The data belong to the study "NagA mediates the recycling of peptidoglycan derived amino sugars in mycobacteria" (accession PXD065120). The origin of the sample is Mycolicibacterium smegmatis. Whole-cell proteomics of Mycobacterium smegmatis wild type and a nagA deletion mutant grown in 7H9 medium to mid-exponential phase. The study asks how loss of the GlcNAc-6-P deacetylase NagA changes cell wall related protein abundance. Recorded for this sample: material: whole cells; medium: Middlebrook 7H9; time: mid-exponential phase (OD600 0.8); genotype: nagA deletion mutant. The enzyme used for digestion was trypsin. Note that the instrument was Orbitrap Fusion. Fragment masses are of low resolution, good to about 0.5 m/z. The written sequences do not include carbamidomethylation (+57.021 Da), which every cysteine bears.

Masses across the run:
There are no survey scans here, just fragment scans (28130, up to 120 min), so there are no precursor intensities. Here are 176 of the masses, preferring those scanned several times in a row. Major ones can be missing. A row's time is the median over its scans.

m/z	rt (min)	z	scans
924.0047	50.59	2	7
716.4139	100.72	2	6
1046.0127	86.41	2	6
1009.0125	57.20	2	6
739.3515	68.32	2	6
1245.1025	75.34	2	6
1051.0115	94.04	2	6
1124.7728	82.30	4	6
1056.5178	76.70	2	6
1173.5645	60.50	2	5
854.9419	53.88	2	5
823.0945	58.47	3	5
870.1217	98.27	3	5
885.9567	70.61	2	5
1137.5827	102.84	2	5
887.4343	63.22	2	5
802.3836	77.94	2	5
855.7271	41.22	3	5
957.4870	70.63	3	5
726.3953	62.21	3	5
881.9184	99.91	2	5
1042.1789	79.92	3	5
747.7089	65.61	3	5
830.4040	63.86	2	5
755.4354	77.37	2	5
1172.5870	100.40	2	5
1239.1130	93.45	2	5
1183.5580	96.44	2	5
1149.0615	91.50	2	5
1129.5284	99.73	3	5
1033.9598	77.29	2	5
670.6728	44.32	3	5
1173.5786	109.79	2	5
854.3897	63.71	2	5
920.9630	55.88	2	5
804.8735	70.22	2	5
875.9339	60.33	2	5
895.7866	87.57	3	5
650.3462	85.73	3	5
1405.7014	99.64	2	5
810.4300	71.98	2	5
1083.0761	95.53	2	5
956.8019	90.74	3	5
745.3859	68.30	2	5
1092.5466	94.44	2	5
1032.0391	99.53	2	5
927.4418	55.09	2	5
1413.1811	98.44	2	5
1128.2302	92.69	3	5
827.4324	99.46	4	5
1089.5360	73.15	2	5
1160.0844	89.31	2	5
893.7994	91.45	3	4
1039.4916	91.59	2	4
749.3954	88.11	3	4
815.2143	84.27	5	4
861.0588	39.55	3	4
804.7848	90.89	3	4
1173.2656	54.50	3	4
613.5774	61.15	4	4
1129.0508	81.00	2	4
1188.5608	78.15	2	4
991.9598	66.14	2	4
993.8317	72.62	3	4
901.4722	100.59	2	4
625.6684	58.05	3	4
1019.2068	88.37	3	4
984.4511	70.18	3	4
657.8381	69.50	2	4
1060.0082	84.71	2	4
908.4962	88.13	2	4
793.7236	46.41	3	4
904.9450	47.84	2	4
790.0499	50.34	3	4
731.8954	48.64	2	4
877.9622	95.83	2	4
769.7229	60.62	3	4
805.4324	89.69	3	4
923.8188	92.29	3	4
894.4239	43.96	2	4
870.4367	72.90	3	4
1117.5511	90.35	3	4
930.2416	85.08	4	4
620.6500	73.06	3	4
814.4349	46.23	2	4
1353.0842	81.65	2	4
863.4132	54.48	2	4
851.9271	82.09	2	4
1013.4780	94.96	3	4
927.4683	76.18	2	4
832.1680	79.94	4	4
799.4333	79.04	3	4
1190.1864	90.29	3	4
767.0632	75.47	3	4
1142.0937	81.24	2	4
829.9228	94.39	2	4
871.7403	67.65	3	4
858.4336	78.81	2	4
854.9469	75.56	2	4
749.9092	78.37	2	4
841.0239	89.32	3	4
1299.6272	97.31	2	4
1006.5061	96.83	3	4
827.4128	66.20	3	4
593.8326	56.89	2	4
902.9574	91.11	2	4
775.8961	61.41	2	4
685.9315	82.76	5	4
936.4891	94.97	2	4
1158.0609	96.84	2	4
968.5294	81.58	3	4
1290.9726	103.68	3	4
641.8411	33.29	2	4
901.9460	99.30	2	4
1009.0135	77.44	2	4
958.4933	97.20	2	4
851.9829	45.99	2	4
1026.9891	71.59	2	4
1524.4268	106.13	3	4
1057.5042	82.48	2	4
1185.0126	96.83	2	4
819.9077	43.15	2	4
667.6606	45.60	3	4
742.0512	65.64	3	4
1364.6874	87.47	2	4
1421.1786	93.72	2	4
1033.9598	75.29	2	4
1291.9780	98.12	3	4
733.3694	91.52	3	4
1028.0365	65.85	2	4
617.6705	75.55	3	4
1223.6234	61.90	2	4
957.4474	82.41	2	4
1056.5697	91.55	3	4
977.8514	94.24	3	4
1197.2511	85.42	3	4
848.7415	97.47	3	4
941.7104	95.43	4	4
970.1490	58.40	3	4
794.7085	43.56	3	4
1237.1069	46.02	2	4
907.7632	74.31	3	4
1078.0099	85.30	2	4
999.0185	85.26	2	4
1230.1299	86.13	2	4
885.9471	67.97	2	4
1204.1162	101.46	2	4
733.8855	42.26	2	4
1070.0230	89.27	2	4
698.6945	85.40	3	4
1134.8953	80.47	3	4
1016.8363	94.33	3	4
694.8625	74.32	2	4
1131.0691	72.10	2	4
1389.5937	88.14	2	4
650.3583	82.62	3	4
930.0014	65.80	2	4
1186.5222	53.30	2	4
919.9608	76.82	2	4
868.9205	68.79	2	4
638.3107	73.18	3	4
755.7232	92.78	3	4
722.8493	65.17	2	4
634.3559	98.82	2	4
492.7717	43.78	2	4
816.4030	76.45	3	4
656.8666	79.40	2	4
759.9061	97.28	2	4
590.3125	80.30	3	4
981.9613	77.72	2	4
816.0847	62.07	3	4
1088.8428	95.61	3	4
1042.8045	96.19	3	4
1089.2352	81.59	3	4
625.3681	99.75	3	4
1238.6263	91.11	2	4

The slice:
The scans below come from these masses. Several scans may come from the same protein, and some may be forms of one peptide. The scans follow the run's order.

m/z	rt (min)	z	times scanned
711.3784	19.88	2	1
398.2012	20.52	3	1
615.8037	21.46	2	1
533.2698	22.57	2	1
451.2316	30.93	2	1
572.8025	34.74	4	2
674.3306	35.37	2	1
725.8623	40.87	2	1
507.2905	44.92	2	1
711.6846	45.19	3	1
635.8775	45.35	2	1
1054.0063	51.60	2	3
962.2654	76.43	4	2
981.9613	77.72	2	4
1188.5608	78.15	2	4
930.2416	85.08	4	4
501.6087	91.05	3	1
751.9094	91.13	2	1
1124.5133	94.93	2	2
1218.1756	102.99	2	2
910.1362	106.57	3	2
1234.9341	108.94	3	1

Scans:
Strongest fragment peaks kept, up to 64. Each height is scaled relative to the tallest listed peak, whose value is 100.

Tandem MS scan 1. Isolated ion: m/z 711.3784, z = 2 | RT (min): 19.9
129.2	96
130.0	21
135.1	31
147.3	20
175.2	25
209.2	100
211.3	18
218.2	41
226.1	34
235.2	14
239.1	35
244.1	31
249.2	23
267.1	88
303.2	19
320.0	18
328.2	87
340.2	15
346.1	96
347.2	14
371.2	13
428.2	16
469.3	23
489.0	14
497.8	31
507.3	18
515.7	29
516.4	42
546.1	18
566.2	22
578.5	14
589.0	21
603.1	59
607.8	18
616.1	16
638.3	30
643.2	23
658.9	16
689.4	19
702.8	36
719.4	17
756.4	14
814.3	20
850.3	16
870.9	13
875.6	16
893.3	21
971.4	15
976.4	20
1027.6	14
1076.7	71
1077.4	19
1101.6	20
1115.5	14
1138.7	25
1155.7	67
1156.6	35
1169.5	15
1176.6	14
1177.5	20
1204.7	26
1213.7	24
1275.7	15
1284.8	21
First choice: HEAGGRPTTSPIAK - 99%
Protein: Glycine/D-amino acid oxidase (MSMEG_6471, A0R696)
Annotated peaks: y1-H2O 129.2; b2 267.1; y12 1155.7; b12²⁺ 603.1; y2 218.2; precursor-H2O²⁺ 702.8; a2 239.1; y12 iso1 1156.6; b10²⁺ 497.8; b13²⁺ 638.3; b12 1204.7; y12-NH3 1138.7; b2-H2O 249.2; y13²⁺ 643.2; y13 1284.8; y4 428.2; b13 1275.7; y10 1027.6; y12²⁺ 578.5; a12 1176.6

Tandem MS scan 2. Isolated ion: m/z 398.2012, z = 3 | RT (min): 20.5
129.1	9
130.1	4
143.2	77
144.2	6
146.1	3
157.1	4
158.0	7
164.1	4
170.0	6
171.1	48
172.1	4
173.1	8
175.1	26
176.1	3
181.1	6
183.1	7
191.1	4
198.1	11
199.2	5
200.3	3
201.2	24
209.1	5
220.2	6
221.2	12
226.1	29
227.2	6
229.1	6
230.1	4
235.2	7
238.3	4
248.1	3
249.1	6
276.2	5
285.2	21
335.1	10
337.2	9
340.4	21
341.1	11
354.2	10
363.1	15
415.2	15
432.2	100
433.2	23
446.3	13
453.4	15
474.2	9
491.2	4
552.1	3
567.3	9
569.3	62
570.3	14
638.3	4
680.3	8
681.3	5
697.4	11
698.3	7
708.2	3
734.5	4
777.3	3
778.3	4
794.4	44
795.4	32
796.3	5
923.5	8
First choice: VAVEPQHPCR - 99%
Protein: Alcohol dehydrogenase GroES-like protein (MSMEI_3521, I7GBQ6)
Annotated peaks: y3 432.2; a2 143.2; y4 569.3; b2 171.1; y6 794.4; y1 175.1; y3 iso1 433.2; y4²⁺ 285.2; y3-NH3 415.2; y7-H2O²⁺ 453.4; y4 iso1 570.3; y5 697.4; y2 335.1; y5-NH3 680.3; y7 923.5; y1-H2O 157.1; y6-NH3 777.3

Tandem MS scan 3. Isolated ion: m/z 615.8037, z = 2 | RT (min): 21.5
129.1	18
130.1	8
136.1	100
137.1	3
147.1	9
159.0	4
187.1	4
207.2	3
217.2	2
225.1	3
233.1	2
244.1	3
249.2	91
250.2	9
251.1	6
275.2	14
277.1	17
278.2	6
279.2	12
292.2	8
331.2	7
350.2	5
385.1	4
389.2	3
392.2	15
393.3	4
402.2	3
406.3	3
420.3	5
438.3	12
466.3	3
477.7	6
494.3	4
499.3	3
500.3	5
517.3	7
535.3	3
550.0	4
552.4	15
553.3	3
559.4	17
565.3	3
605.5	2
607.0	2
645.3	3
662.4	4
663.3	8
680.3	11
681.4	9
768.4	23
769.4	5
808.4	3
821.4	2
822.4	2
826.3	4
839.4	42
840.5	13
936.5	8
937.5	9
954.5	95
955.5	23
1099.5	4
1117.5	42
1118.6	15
First choice: IYDASENYKK - 99%
Protein: Aconitate hydratase A (acnA, A0QX20)
Annotated peaks: imm(Y) 136.1; y8 954.5; a2 249.2; y7 839.4; y9 1117.5; y8 iso1 955.5; y6 768.4; y1-H2O 129.1; b2 277.1; y9²⁺ 559.4; y9 iso1 1118.6; b3 392.2; y4 552.4; y2 275.2; y7 iso1 840.5; y3 438.3; y1 147.1; y5 681.4; y8-NH3 937.5; y8-H2O 936.5; y5-H2O 663.3; y6 iso1 769.4; y9-H2O 1099.5; b3 iso1 393.3; y4-NH3 535.3; y4 iso1 553.3; precursor-H2O²⁺ 607.0; y7-H2O 821.4

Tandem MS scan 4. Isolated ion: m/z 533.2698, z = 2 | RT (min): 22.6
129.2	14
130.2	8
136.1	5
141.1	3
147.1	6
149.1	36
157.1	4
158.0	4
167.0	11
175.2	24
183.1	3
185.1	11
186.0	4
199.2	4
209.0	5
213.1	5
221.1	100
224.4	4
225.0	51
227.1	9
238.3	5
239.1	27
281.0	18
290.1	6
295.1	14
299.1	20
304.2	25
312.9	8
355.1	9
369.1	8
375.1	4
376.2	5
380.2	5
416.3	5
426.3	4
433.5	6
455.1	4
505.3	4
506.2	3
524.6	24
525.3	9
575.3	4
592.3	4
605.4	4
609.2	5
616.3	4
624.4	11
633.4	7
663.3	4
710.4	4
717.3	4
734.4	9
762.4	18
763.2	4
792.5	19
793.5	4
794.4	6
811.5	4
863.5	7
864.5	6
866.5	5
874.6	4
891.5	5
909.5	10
First choice: RDYVVEER - 99%
Protein: NAD kinase (ppnK, I7FN33)
Annotated peaks: y2 304.2; y1 175.2; precursor-H2O²⁺ 524.6; b6 762.4; a1 129.2; y7 909.5; a6 734.4; b5 633.4; y6 794.4; imm(Y) 136.1; y3-NH3 416.3; y1-H2O 157.1; b5-NH3 616.3; b6 iso1 763.2

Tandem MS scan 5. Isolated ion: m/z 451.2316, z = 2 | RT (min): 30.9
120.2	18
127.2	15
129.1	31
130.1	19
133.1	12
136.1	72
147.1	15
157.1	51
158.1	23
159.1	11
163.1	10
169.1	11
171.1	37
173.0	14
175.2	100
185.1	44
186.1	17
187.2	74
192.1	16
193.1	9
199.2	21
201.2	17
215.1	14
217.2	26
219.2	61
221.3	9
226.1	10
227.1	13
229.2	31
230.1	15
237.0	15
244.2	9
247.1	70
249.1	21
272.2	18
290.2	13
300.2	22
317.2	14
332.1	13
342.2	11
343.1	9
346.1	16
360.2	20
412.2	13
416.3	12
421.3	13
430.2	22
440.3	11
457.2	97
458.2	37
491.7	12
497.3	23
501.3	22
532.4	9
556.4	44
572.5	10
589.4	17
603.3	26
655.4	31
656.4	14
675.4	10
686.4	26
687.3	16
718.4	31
First choice: DMVVPAGGR - 99%
Protein: NAD kinase (ppnK, I7FN33)
Annotated peaks: y1 175.2; y5 457.2; b2 247.1; a2 219.2; y1-H2O 157.1; y6 556.4; y5 iso1 458.2; y5²⁺ or b2-H2O 229.2; y7 655.4; y4 360.2; y3-NH3 272.2; b3 346.1; y7 iso1 656.4; y5-NH3 440.3

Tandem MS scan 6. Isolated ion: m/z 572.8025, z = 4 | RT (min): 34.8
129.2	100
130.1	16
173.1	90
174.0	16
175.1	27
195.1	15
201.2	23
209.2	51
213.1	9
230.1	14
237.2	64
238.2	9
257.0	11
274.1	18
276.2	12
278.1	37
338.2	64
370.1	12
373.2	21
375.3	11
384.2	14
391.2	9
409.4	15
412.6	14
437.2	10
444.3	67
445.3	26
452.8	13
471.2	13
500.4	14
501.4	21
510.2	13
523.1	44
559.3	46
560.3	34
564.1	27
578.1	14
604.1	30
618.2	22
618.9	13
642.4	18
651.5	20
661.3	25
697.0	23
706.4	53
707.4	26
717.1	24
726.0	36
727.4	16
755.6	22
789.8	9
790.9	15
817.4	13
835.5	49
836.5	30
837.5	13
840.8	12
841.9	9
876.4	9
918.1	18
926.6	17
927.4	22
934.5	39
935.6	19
First choice: TVHVTATKEDGSKVEFDAVVR - 99%
Protein: Aconitate hydratase A (acnA, A0QX20)
Annotated peaks: a2 173.1; y4 444.3; b3 338.2; y6 706.4; y7 835.5; y5 559.3; y8 934.5; y13²⁺ 726.0; y7 iso1 836.5; y11²⁺ 604.1; y1 175.1; y4 iso1 445.3; y6 iso1 707.4; y12²⁺ 661.3; b2 201.2; y3 373.2; y8 iso1 935.6; y2 274.1; y17²⁺ 926.6; b14²⁺ 727.4; y7-H2O 817.4; b4 437.2

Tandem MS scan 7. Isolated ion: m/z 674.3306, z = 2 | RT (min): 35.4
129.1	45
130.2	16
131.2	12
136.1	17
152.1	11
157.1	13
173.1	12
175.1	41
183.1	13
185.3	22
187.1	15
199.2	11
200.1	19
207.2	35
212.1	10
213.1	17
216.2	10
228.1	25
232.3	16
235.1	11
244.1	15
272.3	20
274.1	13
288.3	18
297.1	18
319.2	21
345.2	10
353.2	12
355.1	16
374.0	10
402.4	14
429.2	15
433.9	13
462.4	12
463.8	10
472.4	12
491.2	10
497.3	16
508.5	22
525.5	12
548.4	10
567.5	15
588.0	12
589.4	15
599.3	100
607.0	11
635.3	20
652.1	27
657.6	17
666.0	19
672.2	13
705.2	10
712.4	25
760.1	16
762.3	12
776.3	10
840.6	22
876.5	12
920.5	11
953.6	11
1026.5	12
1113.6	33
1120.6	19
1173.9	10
First choice: AYSGEQLPETPR - 99%
Protein: Linear gramicidin synthetase subunit B (MSMEG_4511, A0R0U5)
Annotated peaks: y5 599.3; y1 175.1; a2 207.2; y10 1113.6; y6 712.4; y7 840.6; b5 508.5; y2 272.3; imm(Y) 136.1; y1-H2O 157.1; y9 1026.5; b2 235.1

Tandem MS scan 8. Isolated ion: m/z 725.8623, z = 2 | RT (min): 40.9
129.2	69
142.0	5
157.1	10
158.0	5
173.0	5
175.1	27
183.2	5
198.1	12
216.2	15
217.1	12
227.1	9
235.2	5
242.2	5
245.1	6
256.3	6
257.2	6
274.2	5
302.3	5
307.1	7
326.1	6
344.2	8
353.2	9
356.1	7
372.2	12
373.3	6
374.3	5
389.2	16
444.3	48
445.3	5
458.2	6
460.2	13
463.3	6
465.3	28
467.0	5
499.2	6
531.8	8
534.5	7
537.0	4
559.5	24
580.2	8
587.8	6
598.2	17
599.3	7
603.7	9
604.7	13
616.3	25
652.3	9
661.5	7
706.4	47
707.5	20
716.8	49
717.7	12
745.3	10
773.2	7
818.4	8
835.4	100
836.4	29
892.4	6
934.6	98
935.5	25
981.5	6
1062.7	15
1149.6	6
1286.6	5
Relative to scan 6, this peptide measures about 837.47 Da lighter. Recurring here: that scan's y1, y4, y5, y6, y7, y8, y11²⁺ and y12²⁺.
First choice: EDGSKVEFDAVVR - 99%
Protein: Aconitate hydratase A (acnA, A0QX20)
Annotated peaks: y7 835.4; y8 934.6; precursor-H2O²⁺ 716.8; y4 444.3; y6 706.4; y7 iso1 836.4; y1 175.1; y8 iso1 935.5; b6 616.3; y5 559.5; y6 iso1 707.5; b6-H2O 598.2; b4 389.2; y9 1062.7; y1-H2O 157.1; b7 745.3; b2-H2O 227.1; y12-H2O²⁺ 652.3; y11²⁺ 603.7; y7-NH3 818.4; y9²⁺ 531.8; y12²⁺ 661.5; y2-NH3 257.2; b8 892.4; b5-H2O 499.2; b2 245.1; b3 302.3; y4 iso1 445.3

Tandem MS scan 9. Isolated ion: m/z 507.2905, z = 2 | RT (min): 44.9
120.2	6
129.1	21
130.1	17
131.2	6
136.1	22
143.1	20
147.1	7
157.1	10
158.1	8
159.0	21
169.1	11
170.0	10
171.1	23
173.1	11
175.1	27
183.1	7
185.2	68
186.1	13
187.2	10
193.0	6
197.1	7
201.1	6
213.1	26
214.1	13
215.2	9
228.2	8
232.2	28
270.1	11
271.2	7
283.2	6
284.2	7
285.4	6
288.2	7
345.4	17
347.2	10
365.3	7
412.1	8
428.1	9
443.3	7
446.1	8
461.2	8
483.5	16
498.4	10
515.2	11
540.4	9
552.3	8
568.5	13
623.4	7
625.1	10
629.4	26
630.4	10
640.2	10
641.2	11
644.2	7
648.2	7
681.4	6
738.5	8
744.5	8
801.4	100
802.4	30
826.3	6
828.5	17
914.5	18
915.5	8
First choice: VLGDNGIGLR - 99%
Protein: NAD kinase (ppnK, I7FN33)
Annotated peaks: y8 801.4; a2 185.2; y8 iso1 802.4; y1 175.1; b2 213.1; y6 629.4; y9 914.5; y3 345.4; b3 270.1; y5 515.2; precursor-H2O²⁺ 498.4; y1-H2O 157.1; y6 iso1 630.4; y7 744.5; y9 iso1 915.5; y2 288.2

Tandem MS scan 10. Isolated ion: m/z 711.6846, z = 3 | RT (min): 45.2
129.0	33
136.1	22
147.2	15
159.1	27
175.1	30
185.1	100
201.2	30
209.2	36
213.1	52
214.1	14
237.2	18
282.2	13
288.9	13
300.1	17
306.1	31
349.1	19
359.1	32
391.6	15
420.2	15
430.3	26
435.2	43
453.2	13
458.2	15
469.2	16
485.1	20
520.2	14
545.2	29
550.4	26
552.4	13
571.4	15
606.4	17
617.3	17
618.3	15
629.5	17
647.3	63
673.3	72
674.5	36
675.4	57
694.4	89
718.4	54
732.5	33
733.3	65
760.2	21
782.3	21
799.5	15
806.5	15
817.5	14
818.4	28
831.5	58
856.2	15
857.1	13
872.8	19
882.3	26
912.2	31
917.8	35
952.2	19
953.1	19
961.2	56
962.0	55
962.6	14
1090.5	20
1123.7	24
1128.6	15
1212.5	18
First choice: VLSAEAVDHGSVHLAPDEMR - 99%
Protein: NAD kinase (ppnK, I7FN33)
Annotated peaks: a2 185.1; y5 647.3; y7 831.5; y18²⁺ 961.2; y6 718.4; b2 213.1; y3 435.2; y17²⁺ 917.8; y13²⁺ 732.5; y2 306.1; y1 175.1; y16²⁺ 882.3; y4 550.4; y14²⁺ 782.3; y8²⁺ 485.1; b3 300.1; y11²⁺ 606.4; b6 571.4; y15²⁺ 817.5; b3-H2O 282.2

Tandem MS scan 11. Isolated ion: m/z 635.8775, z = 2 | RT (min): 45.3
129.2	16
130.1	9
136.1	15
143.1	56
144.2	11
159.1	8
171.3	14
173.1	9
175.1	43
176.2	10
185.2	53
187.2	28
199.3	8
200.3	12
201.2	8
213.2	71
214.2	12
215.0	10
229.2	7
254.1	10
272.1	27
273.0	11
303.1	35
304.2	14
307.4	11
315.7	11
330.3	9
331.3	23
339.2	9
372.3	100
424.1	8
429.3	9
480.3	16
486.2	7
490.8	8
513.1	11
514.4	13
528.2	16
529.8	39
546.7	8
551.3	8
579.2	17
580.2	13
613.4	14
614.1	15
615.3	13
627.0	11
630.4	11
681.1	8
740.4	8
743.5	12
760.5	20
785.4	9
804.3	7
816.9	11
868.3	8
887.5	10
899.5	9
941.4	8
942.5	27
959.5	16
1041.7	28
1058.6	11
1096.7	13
First choice: IVVTDLVAERR - 99%
Protein: Alcohol dehydrogenase GroES-like protein (MSMEI_3521, I7GBQ6)
Annotated peaks: y6²⁺ 372.3; b2 213.2; a2 185.2; y1 175.1; y9²⁺ 529.8; y9-NH3 1041.7; y8-NH3 942.5; y2 331.3; y8 959.5; y8²⁺ 480.3; b5 528.2; y5-NH3 or a6 613.4; b10 1096.7; y4-NH3 514.4; y6 743.5; y9 1058.6; precursor-H2O²⁺ 627.0; y5²⁺ 315.7; y5 630.4; b7 740.4

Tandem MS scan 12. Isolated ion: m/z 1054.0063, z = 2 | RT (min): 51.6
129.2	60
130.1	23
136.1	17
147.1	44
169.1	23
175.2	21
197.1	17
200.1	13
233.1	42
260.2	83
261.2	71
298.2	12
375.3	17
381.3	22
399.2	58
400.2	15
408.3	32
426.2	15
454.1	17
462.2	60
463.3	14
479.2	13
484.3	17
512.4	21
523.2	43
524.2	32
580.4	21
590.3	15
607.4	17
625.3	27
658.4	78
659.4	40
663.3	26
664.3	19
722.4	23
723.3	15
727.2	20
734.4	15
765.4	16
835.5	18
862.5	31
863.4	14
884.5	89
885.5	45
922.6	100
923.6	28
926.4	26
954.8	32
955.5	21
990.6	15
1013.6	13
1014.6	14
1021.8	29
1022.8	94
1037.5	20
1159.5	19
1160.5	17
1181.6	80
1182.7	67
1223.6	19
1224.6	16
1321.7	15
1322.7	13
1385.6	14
First choice: KAPYFDGM[Oxidation]PAEPEPVSDIK - 99%
Protein: Aconitate hydratase A (acnA, A0QX20)
Annotated peaks: y8 884.5; y2 260.2; y11 1181.6; y6 658.4; y11 iso1 1182.7; y4 462.2; y1-H2O 129.2; y8 iso1 885.5; y1 147.1; y6 iso1 659.4; y17²⁺ 954.8; b8 926.4; b6 722.4; b9²⁺ 512.4; b11 1223.6; imm(Y) 136.1; y3 375.3; b5 607.4; b11 iso1 1224.6; b5-NH3 590.3; y13 1385.6; y4 iso1 463.3; b2 200.1; y9 1013.6

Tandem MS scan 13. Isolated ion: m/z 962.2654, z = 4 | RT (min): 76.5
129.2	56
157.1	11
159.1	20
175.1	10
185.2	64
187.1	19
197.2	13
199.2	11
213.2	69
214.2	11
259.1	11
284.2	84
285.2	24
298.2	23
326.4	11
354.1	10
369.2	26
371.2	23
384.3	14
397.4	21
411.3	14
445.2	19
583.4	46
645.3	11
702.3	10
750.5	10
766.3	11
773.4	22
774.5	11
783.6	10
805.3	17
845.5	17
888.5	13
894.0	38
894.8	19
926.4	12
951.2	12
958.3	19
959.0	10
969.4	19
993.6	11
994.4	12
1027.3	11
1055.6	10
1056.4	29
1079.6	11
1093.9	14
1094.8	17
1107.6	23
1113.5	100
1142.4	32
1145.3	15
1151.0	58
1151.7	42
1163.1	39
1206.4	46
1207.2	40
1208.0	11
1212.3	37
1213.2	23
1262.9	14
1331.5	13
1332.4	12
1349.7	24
First choice: VLALLGDSVTTDHISPAGAIKPGTPAAQYLDANGVERK - 99%
Protein: Aconitate hydratase A (acnA, A0QX20)
Annotated peaks: b3 284.2; b2 213.2; a2 185.2; y34³⁺ 1151.0; y1-H2O 129.2; y24²⁺ 1206.4; y17²⁺ 894.0; y36³⁺ 1212.3; b23²⁺ 1107.6; y7 773.4; b4 397.4; b10 969.4; y16²⁺ 845.5; y25²⁺ 1262.9; y26²⁺ 1331.5; y8 888.5; y27³⁺ 926.4; y7 iso1 774.5; y6 702.3

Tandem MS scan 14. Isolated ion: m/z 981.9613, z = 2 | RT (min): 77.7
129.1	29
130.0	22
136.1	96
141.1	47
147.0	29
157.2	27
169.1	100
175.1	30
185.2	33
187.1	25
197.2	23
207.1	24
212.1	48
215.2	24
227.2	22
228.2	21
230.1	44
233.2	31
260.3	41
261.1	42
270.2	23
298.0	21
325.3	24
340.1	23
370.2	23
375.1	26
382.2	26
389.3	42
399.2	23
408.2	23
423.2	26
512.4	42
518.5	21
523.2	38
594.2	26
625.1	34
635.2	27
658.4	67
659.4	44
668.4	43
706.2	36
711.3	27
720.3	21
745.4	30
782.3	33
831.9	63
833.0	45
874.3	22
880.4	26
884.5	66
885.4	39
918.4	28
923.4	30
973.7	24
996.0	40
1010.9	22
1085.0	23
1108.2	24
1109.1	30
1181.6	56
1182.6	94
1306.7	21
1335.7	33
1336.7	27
Compared with scan 12, the neutral mass is about 144.09 Da lighter. Shared peaks include scan 12's y1, y2, y3, y6, y8 and y11. Shifted by that mass: that scan's b8 to 782.3 (b7 here).
First choice: APYFDGMPAEPEPVSDIK - 99%
Protein: Aconitate hydratase A (acnA, A0QX20)
Annotated peaks: b2 169.1; imm(Y) 136.1; y6 658.4; y8 884.5; y11 1181.6; a2 141.1; y2 260.3; y8 iso1 885.4; b7 782.3; y1-H2O 129.1; y1 147.0; b5 594.2; y3 375.1

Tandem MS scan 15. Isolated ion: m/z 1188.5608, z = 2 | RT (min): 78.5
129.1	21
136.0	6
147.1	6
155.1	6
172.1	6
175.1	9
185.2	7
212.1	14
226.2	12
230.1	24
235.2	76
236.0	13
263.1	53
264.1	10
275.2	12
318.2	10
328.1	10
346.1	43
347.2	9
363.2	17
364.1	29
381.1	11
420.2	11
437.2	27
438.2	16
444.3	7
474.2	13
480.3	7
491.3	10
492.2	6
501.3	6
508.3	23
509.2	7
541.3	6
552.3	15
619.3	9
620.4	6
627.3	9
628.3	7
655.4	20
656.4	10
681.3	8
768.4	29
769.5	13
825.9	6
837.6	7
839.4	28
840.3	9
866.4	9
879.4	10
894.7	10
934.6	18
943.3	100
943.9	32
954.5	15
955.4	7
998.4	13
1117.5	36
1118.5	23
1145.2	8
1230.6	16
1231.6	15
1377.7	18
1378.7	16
Relative to scan 3, this peptide measures about 1145.51 Da heavier. Recurring here: scan 3's y1, y2, y4, y5, y6, y7, y8 and y9.
First choice: DFTQPGGPQAFIYDASENYKK - 99%
Protein: Aconitate hydratase A (acnA, A0QX20)
Annotated peaks: y17²⁺ 943.3; a2 235.2; b2 263.1; b3-H2O 346.1; y9 1117.5; b3 364.1; y6 768.4; y7 839.4; y9 iso1 1118.5; y1-H2O 129.1; y11 1377.7; y10 1230.6; y11 iso1 1378.7; y8 954.5; y4 552.3; y10 iso1 1231.6; b4-H2O 474.2; y6 iso1 769.5; y2 275.2; y3-H2O 420.2; y16²⁺ 894.7; y7 iso1 840.3; y5 681.3; y8 iso1 955.4; y14²⁺ 837.6; b4 492.2; y1 147.1; imm(Y) 136.0

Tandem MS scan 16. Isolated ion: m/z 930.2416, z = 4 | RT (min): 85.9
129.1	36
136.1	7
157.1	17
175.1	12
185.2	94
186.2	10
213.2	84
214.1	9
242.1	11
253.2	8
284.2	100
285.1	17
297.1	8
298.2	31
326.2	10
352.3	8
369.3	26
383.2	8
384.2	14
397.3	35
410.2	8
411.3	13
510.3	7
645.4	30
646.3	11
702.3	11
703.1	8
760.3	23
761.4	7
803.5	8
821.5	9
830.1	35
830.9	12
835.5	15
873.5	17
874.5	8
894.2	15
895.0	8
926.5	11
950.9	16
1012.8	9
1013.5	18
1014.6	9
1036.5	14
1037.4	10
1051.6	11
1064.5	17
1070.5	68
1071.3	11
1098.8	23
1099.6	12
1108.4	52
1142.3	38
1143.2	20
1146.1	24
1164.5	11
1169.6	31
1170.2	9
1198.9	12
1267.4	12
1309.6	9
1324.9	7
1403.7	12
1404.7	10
Relative to scan 13, this peptide measures about 128.10 Da lighter. Recurring here: that scan's b2, b3 and b4. Moved by the same mass, divided by the ion's charge: that scan's y7 to 645.4 (y6 here), y8 to 760.3 (y7 here), y17²⁺ to 830.1 (y16²⁺ here), y24²⁺ to 1142.3 (y23²⁺ here), y25²⁺ to 1198.9 (y24²⁺ here).
First choice: VLALLGDSVTTDHISPAGAIKPGTPAAQYLDANGVER - 99%
Protein: Aconitate hydratase A (acnA, A0QX20)
Annotated peaks: b3 284.2; a2 185.2; b2 213.2; y32³⁺ or b11 1070.5; y23²⁺ 1142.3; b4 397.3; y16²⁺ 830.1; y35³⁺ 1169.6; y6 645.4; a4 369.3; y7 760.3; y22²⁺ or b23-H2O²⁺ 1098.8; y8 873.5; y1-H2O 157.1; y28³⁺ or y18²⁺ 950.9; y17²⁺ 894.2; y9 1036.5; y24²⁺ 1198.9; y13 1403.7; y1 175.1; y25²⁺ 1267.4; y31³⁺ 1051.6; y6 iso1 646.3; y13²⁺ 702.3; y10 1164.5; y13 iso1 1404.7; y9 iso1 1037.4; y30³⁺ 1012.8; y26²⁺ 1324.9; imm(Y) 136.1; y7 iso1 761.4; b5 510.3

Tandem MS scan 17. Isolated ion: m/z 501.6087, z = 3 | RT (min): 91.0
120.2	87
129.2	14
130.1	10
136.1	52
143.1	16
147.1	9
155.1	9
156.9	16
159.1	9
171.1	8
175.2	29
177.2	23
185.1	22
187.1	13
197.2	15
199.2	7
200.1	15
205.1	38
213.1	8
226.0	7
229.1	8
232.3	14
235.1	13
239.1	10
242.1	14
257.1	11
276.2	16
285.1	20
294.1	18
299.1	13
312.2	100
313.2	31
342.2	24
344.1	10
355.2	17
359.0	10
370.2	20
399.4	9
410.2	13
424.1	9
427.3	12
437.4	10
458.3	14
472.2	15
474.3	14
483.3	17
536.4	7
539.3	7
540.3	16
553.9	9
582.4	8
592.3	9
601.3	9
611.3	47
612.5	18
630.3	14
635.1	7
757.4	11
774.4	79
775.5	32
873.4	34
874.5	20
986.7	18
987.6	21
First choice: FGAAGLLVYALDHR - 99%
Protein: Monoacylglycerol lipase (MSMEG_0220, A0QNZ7)
Annotated peaks: y2 312.2; imm(F) 120.2; y6 774.4; imm(Y) 136.1; y5 611.3; b2 205.1; y7 873.4; y6 iso1 775.5; y1 175.2; a2 177.2; y7 iso1 874.5; y5 iso1 612.5; y8 986.7; y4 540.3; b3 276.2; y3-NH3 or y11³⁺ 410.2; y3 427.3; y6-NH3 757.4; y7²⁺ 437.4; b11²⁺ 539.3

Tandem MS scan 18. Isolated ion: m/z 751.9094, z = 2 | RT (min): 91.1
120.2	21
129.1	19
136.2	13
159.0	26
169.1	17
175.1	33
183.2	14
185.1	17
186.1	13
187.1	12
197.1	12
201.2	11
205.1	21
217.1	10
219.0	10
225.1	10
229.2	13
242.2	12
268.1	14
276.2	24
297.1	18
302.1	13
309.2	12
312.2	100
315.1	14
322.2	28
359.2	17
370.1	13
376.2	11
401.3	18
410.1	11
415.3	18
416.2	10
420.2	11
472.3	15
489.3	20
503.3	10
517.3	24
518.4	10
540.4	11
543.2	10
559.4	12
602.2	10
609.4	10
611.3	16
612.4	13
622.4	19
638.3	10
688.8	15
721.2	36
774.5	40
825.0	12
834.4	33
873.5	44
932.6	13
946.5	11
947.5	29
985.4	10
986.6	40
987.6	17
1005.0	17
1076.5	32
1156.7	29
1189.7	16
The same neutral mass as scan 17, at another charge and at about the same time. Recurring here: scan 17's b3, y1, y2, y4, y5, y6, y7 and y8.
First choice: FGAAGLLVYALDHR - 99%
Protein: Monoacylglycerol lipase (MSMEG_0220, A0QNZ7)
Annotated peaks: y2 312.2; y7 873.5; y8 986.6; y6 774.5; y1 175.1; b11 1076.5; y10 1156.7; b6 517.3; b3 276.2; b2 205.1; a6 489.3; y8 iso1 987.6; y5 611.3; imm(Y) 136.2; a5 376.2; y4 540.4; b6 iso1 518.4

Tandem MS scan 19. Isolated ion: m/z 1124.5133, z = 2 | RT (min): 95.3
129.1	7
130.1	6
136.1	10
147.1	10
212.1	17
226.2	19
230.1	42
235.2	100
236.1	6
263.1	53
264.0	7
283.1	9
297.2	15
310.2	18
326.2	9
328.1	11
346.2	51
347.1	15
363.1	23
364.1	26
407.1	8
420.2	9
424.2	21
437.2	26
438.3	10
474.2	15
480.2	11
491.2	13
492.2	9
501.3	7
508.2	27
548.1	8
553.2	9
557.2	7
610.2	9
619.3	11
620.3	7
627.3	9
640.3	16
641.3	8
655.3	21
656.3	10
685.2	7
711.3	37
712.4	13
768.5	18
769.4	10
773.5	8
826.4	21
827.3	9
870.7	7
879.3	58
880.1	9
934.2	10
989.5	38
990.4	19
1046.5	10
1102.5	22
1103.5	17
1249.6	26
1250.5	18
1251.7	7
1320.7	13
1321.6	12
Against scan 15, the neutral mass is about 128.09 Da lighter. Recurring here: that scan's b2, b3, b4 and y1. Moved by the same mass: that scan's y4 to 424.2 (y3 here), y5 to 553.2 (y4 here), y6 to 640.3 (y5 here), y7 to 711.3 (y6 here), y8 to 826.4 (y7 here).
First choice: DFTQPGGPQAFIYDASENYK - 99%
Protein: Aconitate hydratase A (acnA, A0QX20)
Annotated peaks: a2 235.2; y16²⁺ 879.3; b2 263.1; b3-H2O 346.2; y8 989.5; y6 711.3; b3 364.1; y10 1249.6; y9 1102.5; y7 826.4; y3 424.2; y8 iso1 990.4; y2 310.2; y10 iso1 1250.5; y9 iso1 1103.5; y5 640.3; b4-H2O 474.2; y11 1320.7; y6 iso1 712.4; y11 iso1 1321.6; imm(Y) 136.1; y1 147.1; y7 iso1 827.3; b4 492.2; y4 553.2; y13²⁺ 773.5; y5 iso1 641.3; y3-NH3 407.1; b7-H2O 685.2; y1-H2O 129.1

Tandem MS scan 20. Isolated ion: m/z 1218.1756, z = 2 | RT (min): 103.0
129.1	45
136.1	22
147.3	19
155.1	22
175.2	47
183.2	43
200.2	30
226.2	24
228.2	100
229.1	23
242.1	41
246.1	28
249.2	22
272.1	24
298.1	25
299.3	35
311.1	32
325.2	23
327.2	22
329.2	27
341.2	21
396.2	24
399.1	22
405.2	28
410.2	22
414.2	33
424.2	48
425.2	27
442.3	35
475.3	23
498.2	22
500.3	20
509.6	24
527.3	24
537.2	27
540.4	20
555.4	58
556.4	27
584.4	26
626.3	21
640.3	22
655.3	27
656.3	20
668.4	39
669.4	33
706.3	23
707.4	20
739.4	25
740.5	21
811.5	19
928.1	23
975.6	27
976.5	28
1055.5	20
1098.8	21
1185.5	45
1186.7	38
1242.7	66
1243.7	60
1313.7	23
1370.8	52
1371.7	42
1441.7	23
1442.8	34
First choice: AGVVPGSSILIAGAGPIGVICAQTAR - 99%
Protein: Alcohol dehydrogenase GroES-like protein (MSMEI_3521, I7GBQ6)
Annotated peaks: b3 228.2; y12 1242.7; y12 iso1 1243.7; y14 1370.8; b5 424.2; y1 175.2; b2 129.1; y11 1185.5; y14 iso1 1371.7; y11 iso1 1186.7; a4 299.3; b17-H2O 1442.8; a3 200.2; y2 246.1; b11-H2O 976.5; y9 975.6; y3-H2O 329.2; b8 655.3; a5 396.2; y4 475.3; y13 1313.7; y15 1441.7; y6 706.3; b4 327.2; a7 540.4

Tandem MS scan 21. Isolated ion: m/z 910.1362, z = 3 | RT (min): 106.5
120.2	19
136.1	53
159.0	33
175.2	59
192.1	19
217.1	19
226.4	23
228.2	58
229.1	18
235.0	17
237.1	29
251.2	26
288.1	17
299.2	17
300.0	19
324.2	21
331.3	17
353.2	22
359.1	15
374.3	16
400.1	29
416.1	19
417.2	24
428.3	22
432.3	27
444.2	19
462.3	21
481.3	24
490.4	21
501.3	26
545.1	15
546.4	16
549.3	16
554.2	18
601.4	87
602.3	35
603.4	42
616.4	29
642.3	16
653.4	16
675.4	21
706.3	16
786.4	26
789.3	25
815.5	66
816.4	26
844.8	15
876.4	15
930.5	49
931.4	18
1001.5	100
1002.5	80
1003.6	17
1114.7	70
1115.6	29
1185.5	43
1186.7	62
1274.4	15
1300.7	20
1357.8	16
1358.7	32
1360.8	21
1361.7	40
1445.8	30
First choice: YTDTWPAAIHLVSSGAVDLDALVTGR - 90%
Protein: Alcohol dehydrogenase GroES-like protein (MSMEI_3521, I7GBQ6)
Annotated peaks: b9-H2O 1001.5; b9-H2O iso1 1002.5; y12 1186.7; y1 175.2; imm(Y) 136.1; imm(W) 159.0; a2 237.1; y6 616.4; y4 432.3; b4 481.3; y14 1360.8; y5 545.1

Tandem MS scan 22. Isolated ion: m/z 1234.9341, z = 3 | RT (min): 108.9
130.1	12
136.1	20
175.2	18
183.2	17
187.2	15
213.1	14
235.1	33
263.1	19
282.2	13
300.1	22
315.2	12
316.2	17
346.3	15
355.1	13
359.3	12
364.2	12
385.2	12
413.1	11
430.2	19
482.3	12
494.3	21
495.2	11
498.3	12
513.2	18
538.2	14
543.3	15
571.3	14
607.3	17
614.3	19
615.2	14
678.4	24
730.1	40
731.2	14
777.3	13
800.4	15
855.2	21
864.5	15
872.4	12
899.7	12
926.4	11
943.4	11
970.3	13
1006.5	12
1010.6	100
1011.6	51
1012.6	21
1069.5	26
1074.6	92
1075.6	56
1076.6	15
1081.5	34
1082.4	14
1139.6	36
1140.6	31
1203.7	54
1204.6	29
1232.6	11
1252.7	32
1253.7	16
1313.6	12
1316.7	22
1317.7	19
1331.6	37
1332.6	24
First choice: YVTIDDDMAHAVPDSISDDAAALLEPLSVAIATM[Oxidation]R - 90%
Protein: Alcohol dehydrogenase GroES-like protein (MSMEI_3521, I7GBQ6)
Annotated peaks: y10 1074.6; y10 iso1 1075.6; y11 1203.7; b12 1331.6; a2 235.1; y11 iso1 1204.6; y6 678.4; b12 iso1 1332.6; y12 1316.7; y4 494.3; imm(Y) 136.1; b2 263.1; y12 iso1 1317.7; y1 175.2; y5 607.3; y8 864.5; b3-H2O 346.3; y7 777.3; b3 364.2; b12-H2O 1313.6; b16²⁺ 872.4; b9-H2O 1006.5; b11 1232.6

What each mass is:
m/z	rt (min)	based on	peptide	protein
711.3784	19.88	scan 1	HEAGGRPTTSPIAK	Glycine/D-amino acid oxidase (A0R696)
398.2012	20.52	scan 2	VAVEPQHPCR	Alcohol dehydrogenase GroES-like protein (I7GBQ6)
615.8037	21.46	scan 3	IYDASENYKK	acnA
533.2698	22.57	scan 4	RDYVVEER	ppnK
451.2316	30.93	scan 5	DMVVPAGGR	ppnK
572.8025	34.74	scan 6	TVHVTATKEDGSKVEFDAVVR	acnA
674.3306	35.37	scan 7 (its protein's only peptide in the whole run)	AYSGEQLPETPR	Linear gramicidin synthetase subunit B (A0R0U5) (rests on one peptide)
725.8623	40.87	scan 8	EDGSKVEFDAVVR	acnA
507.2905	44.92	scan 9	VLGDNGIGLR	ppnK
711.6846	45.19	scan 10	VLSAEAVDHGSVHLAPDEMR	ppnK
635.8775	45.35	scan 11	IVVTDLVAERR	Alcohol dehydrogenase GroES-like protein (I7GBQ6)
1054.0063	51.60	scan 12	KAPYFDGM[Oxidation]PAEPEPVSDIK	acnA
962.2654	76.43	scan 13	VLALLGDSVTTDHISPAGAIKPGTPAAQYLDANGVERK	acnA
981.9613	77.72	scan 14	APYFDGMPAEPEPVSDIK	acnA
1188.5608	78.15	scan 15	DFTQPGGPQAFIYDASENYKK	acnA
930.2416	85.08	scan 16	VLALLGDSVTTDHISPAGAIKPGTPAAQYLDANGVER	acnA
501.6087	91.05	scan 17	FGAAGLLVYALDHR	MSMEG_0220
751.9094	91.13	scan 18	FGAAGLLVYALDHR	MSMEG_0220
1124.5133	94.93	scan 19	DFTQPGGPQAFIYDASENYK	acnA
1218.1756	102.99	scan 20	AGVVPGSSILIAGAGPIGVICAQTAR	Alcohol dehydrogenase GroES-like protein (I7GBQ6)
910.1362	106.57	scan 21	YTDTWPAAIHLVSSGAVDLDALVTGR	Alcohol dehydrogenase GroES-like protein (I7GBQ6)
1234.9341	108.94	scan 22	YVTIDDDMAHAVPDSISDDAAALLEPLSVAIATM[Oxidation]R	Alcohol dehydrogenase GroES-like protein (I7GBQ6)

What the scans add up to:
- Scans 2, 11, 20, 21 and 22: 5 peptides of Alcohol dehydrogenase GroES-like protein (MSMEI_3521, I7GBQ6). These scans cover residues 118-127, 158-192, 194-219, 226-236 and 318-343 of its 369 residues.
- Scans 3, 6, 8, 12, 13, 14, 15, 16 and 19: 9 peptides of Aconitate hydratase A (acnA, A0QX20). These scans cover residues 686-704, 708-745, 785-805 and 895-915 of its 943 residues.
- Scans 4, 5, 9 and 10: 4 peptides of NAD kinase (ppnK, I7FN33). These scans cover residues 28-57, 131-138 and 261-269 of its 307 residues.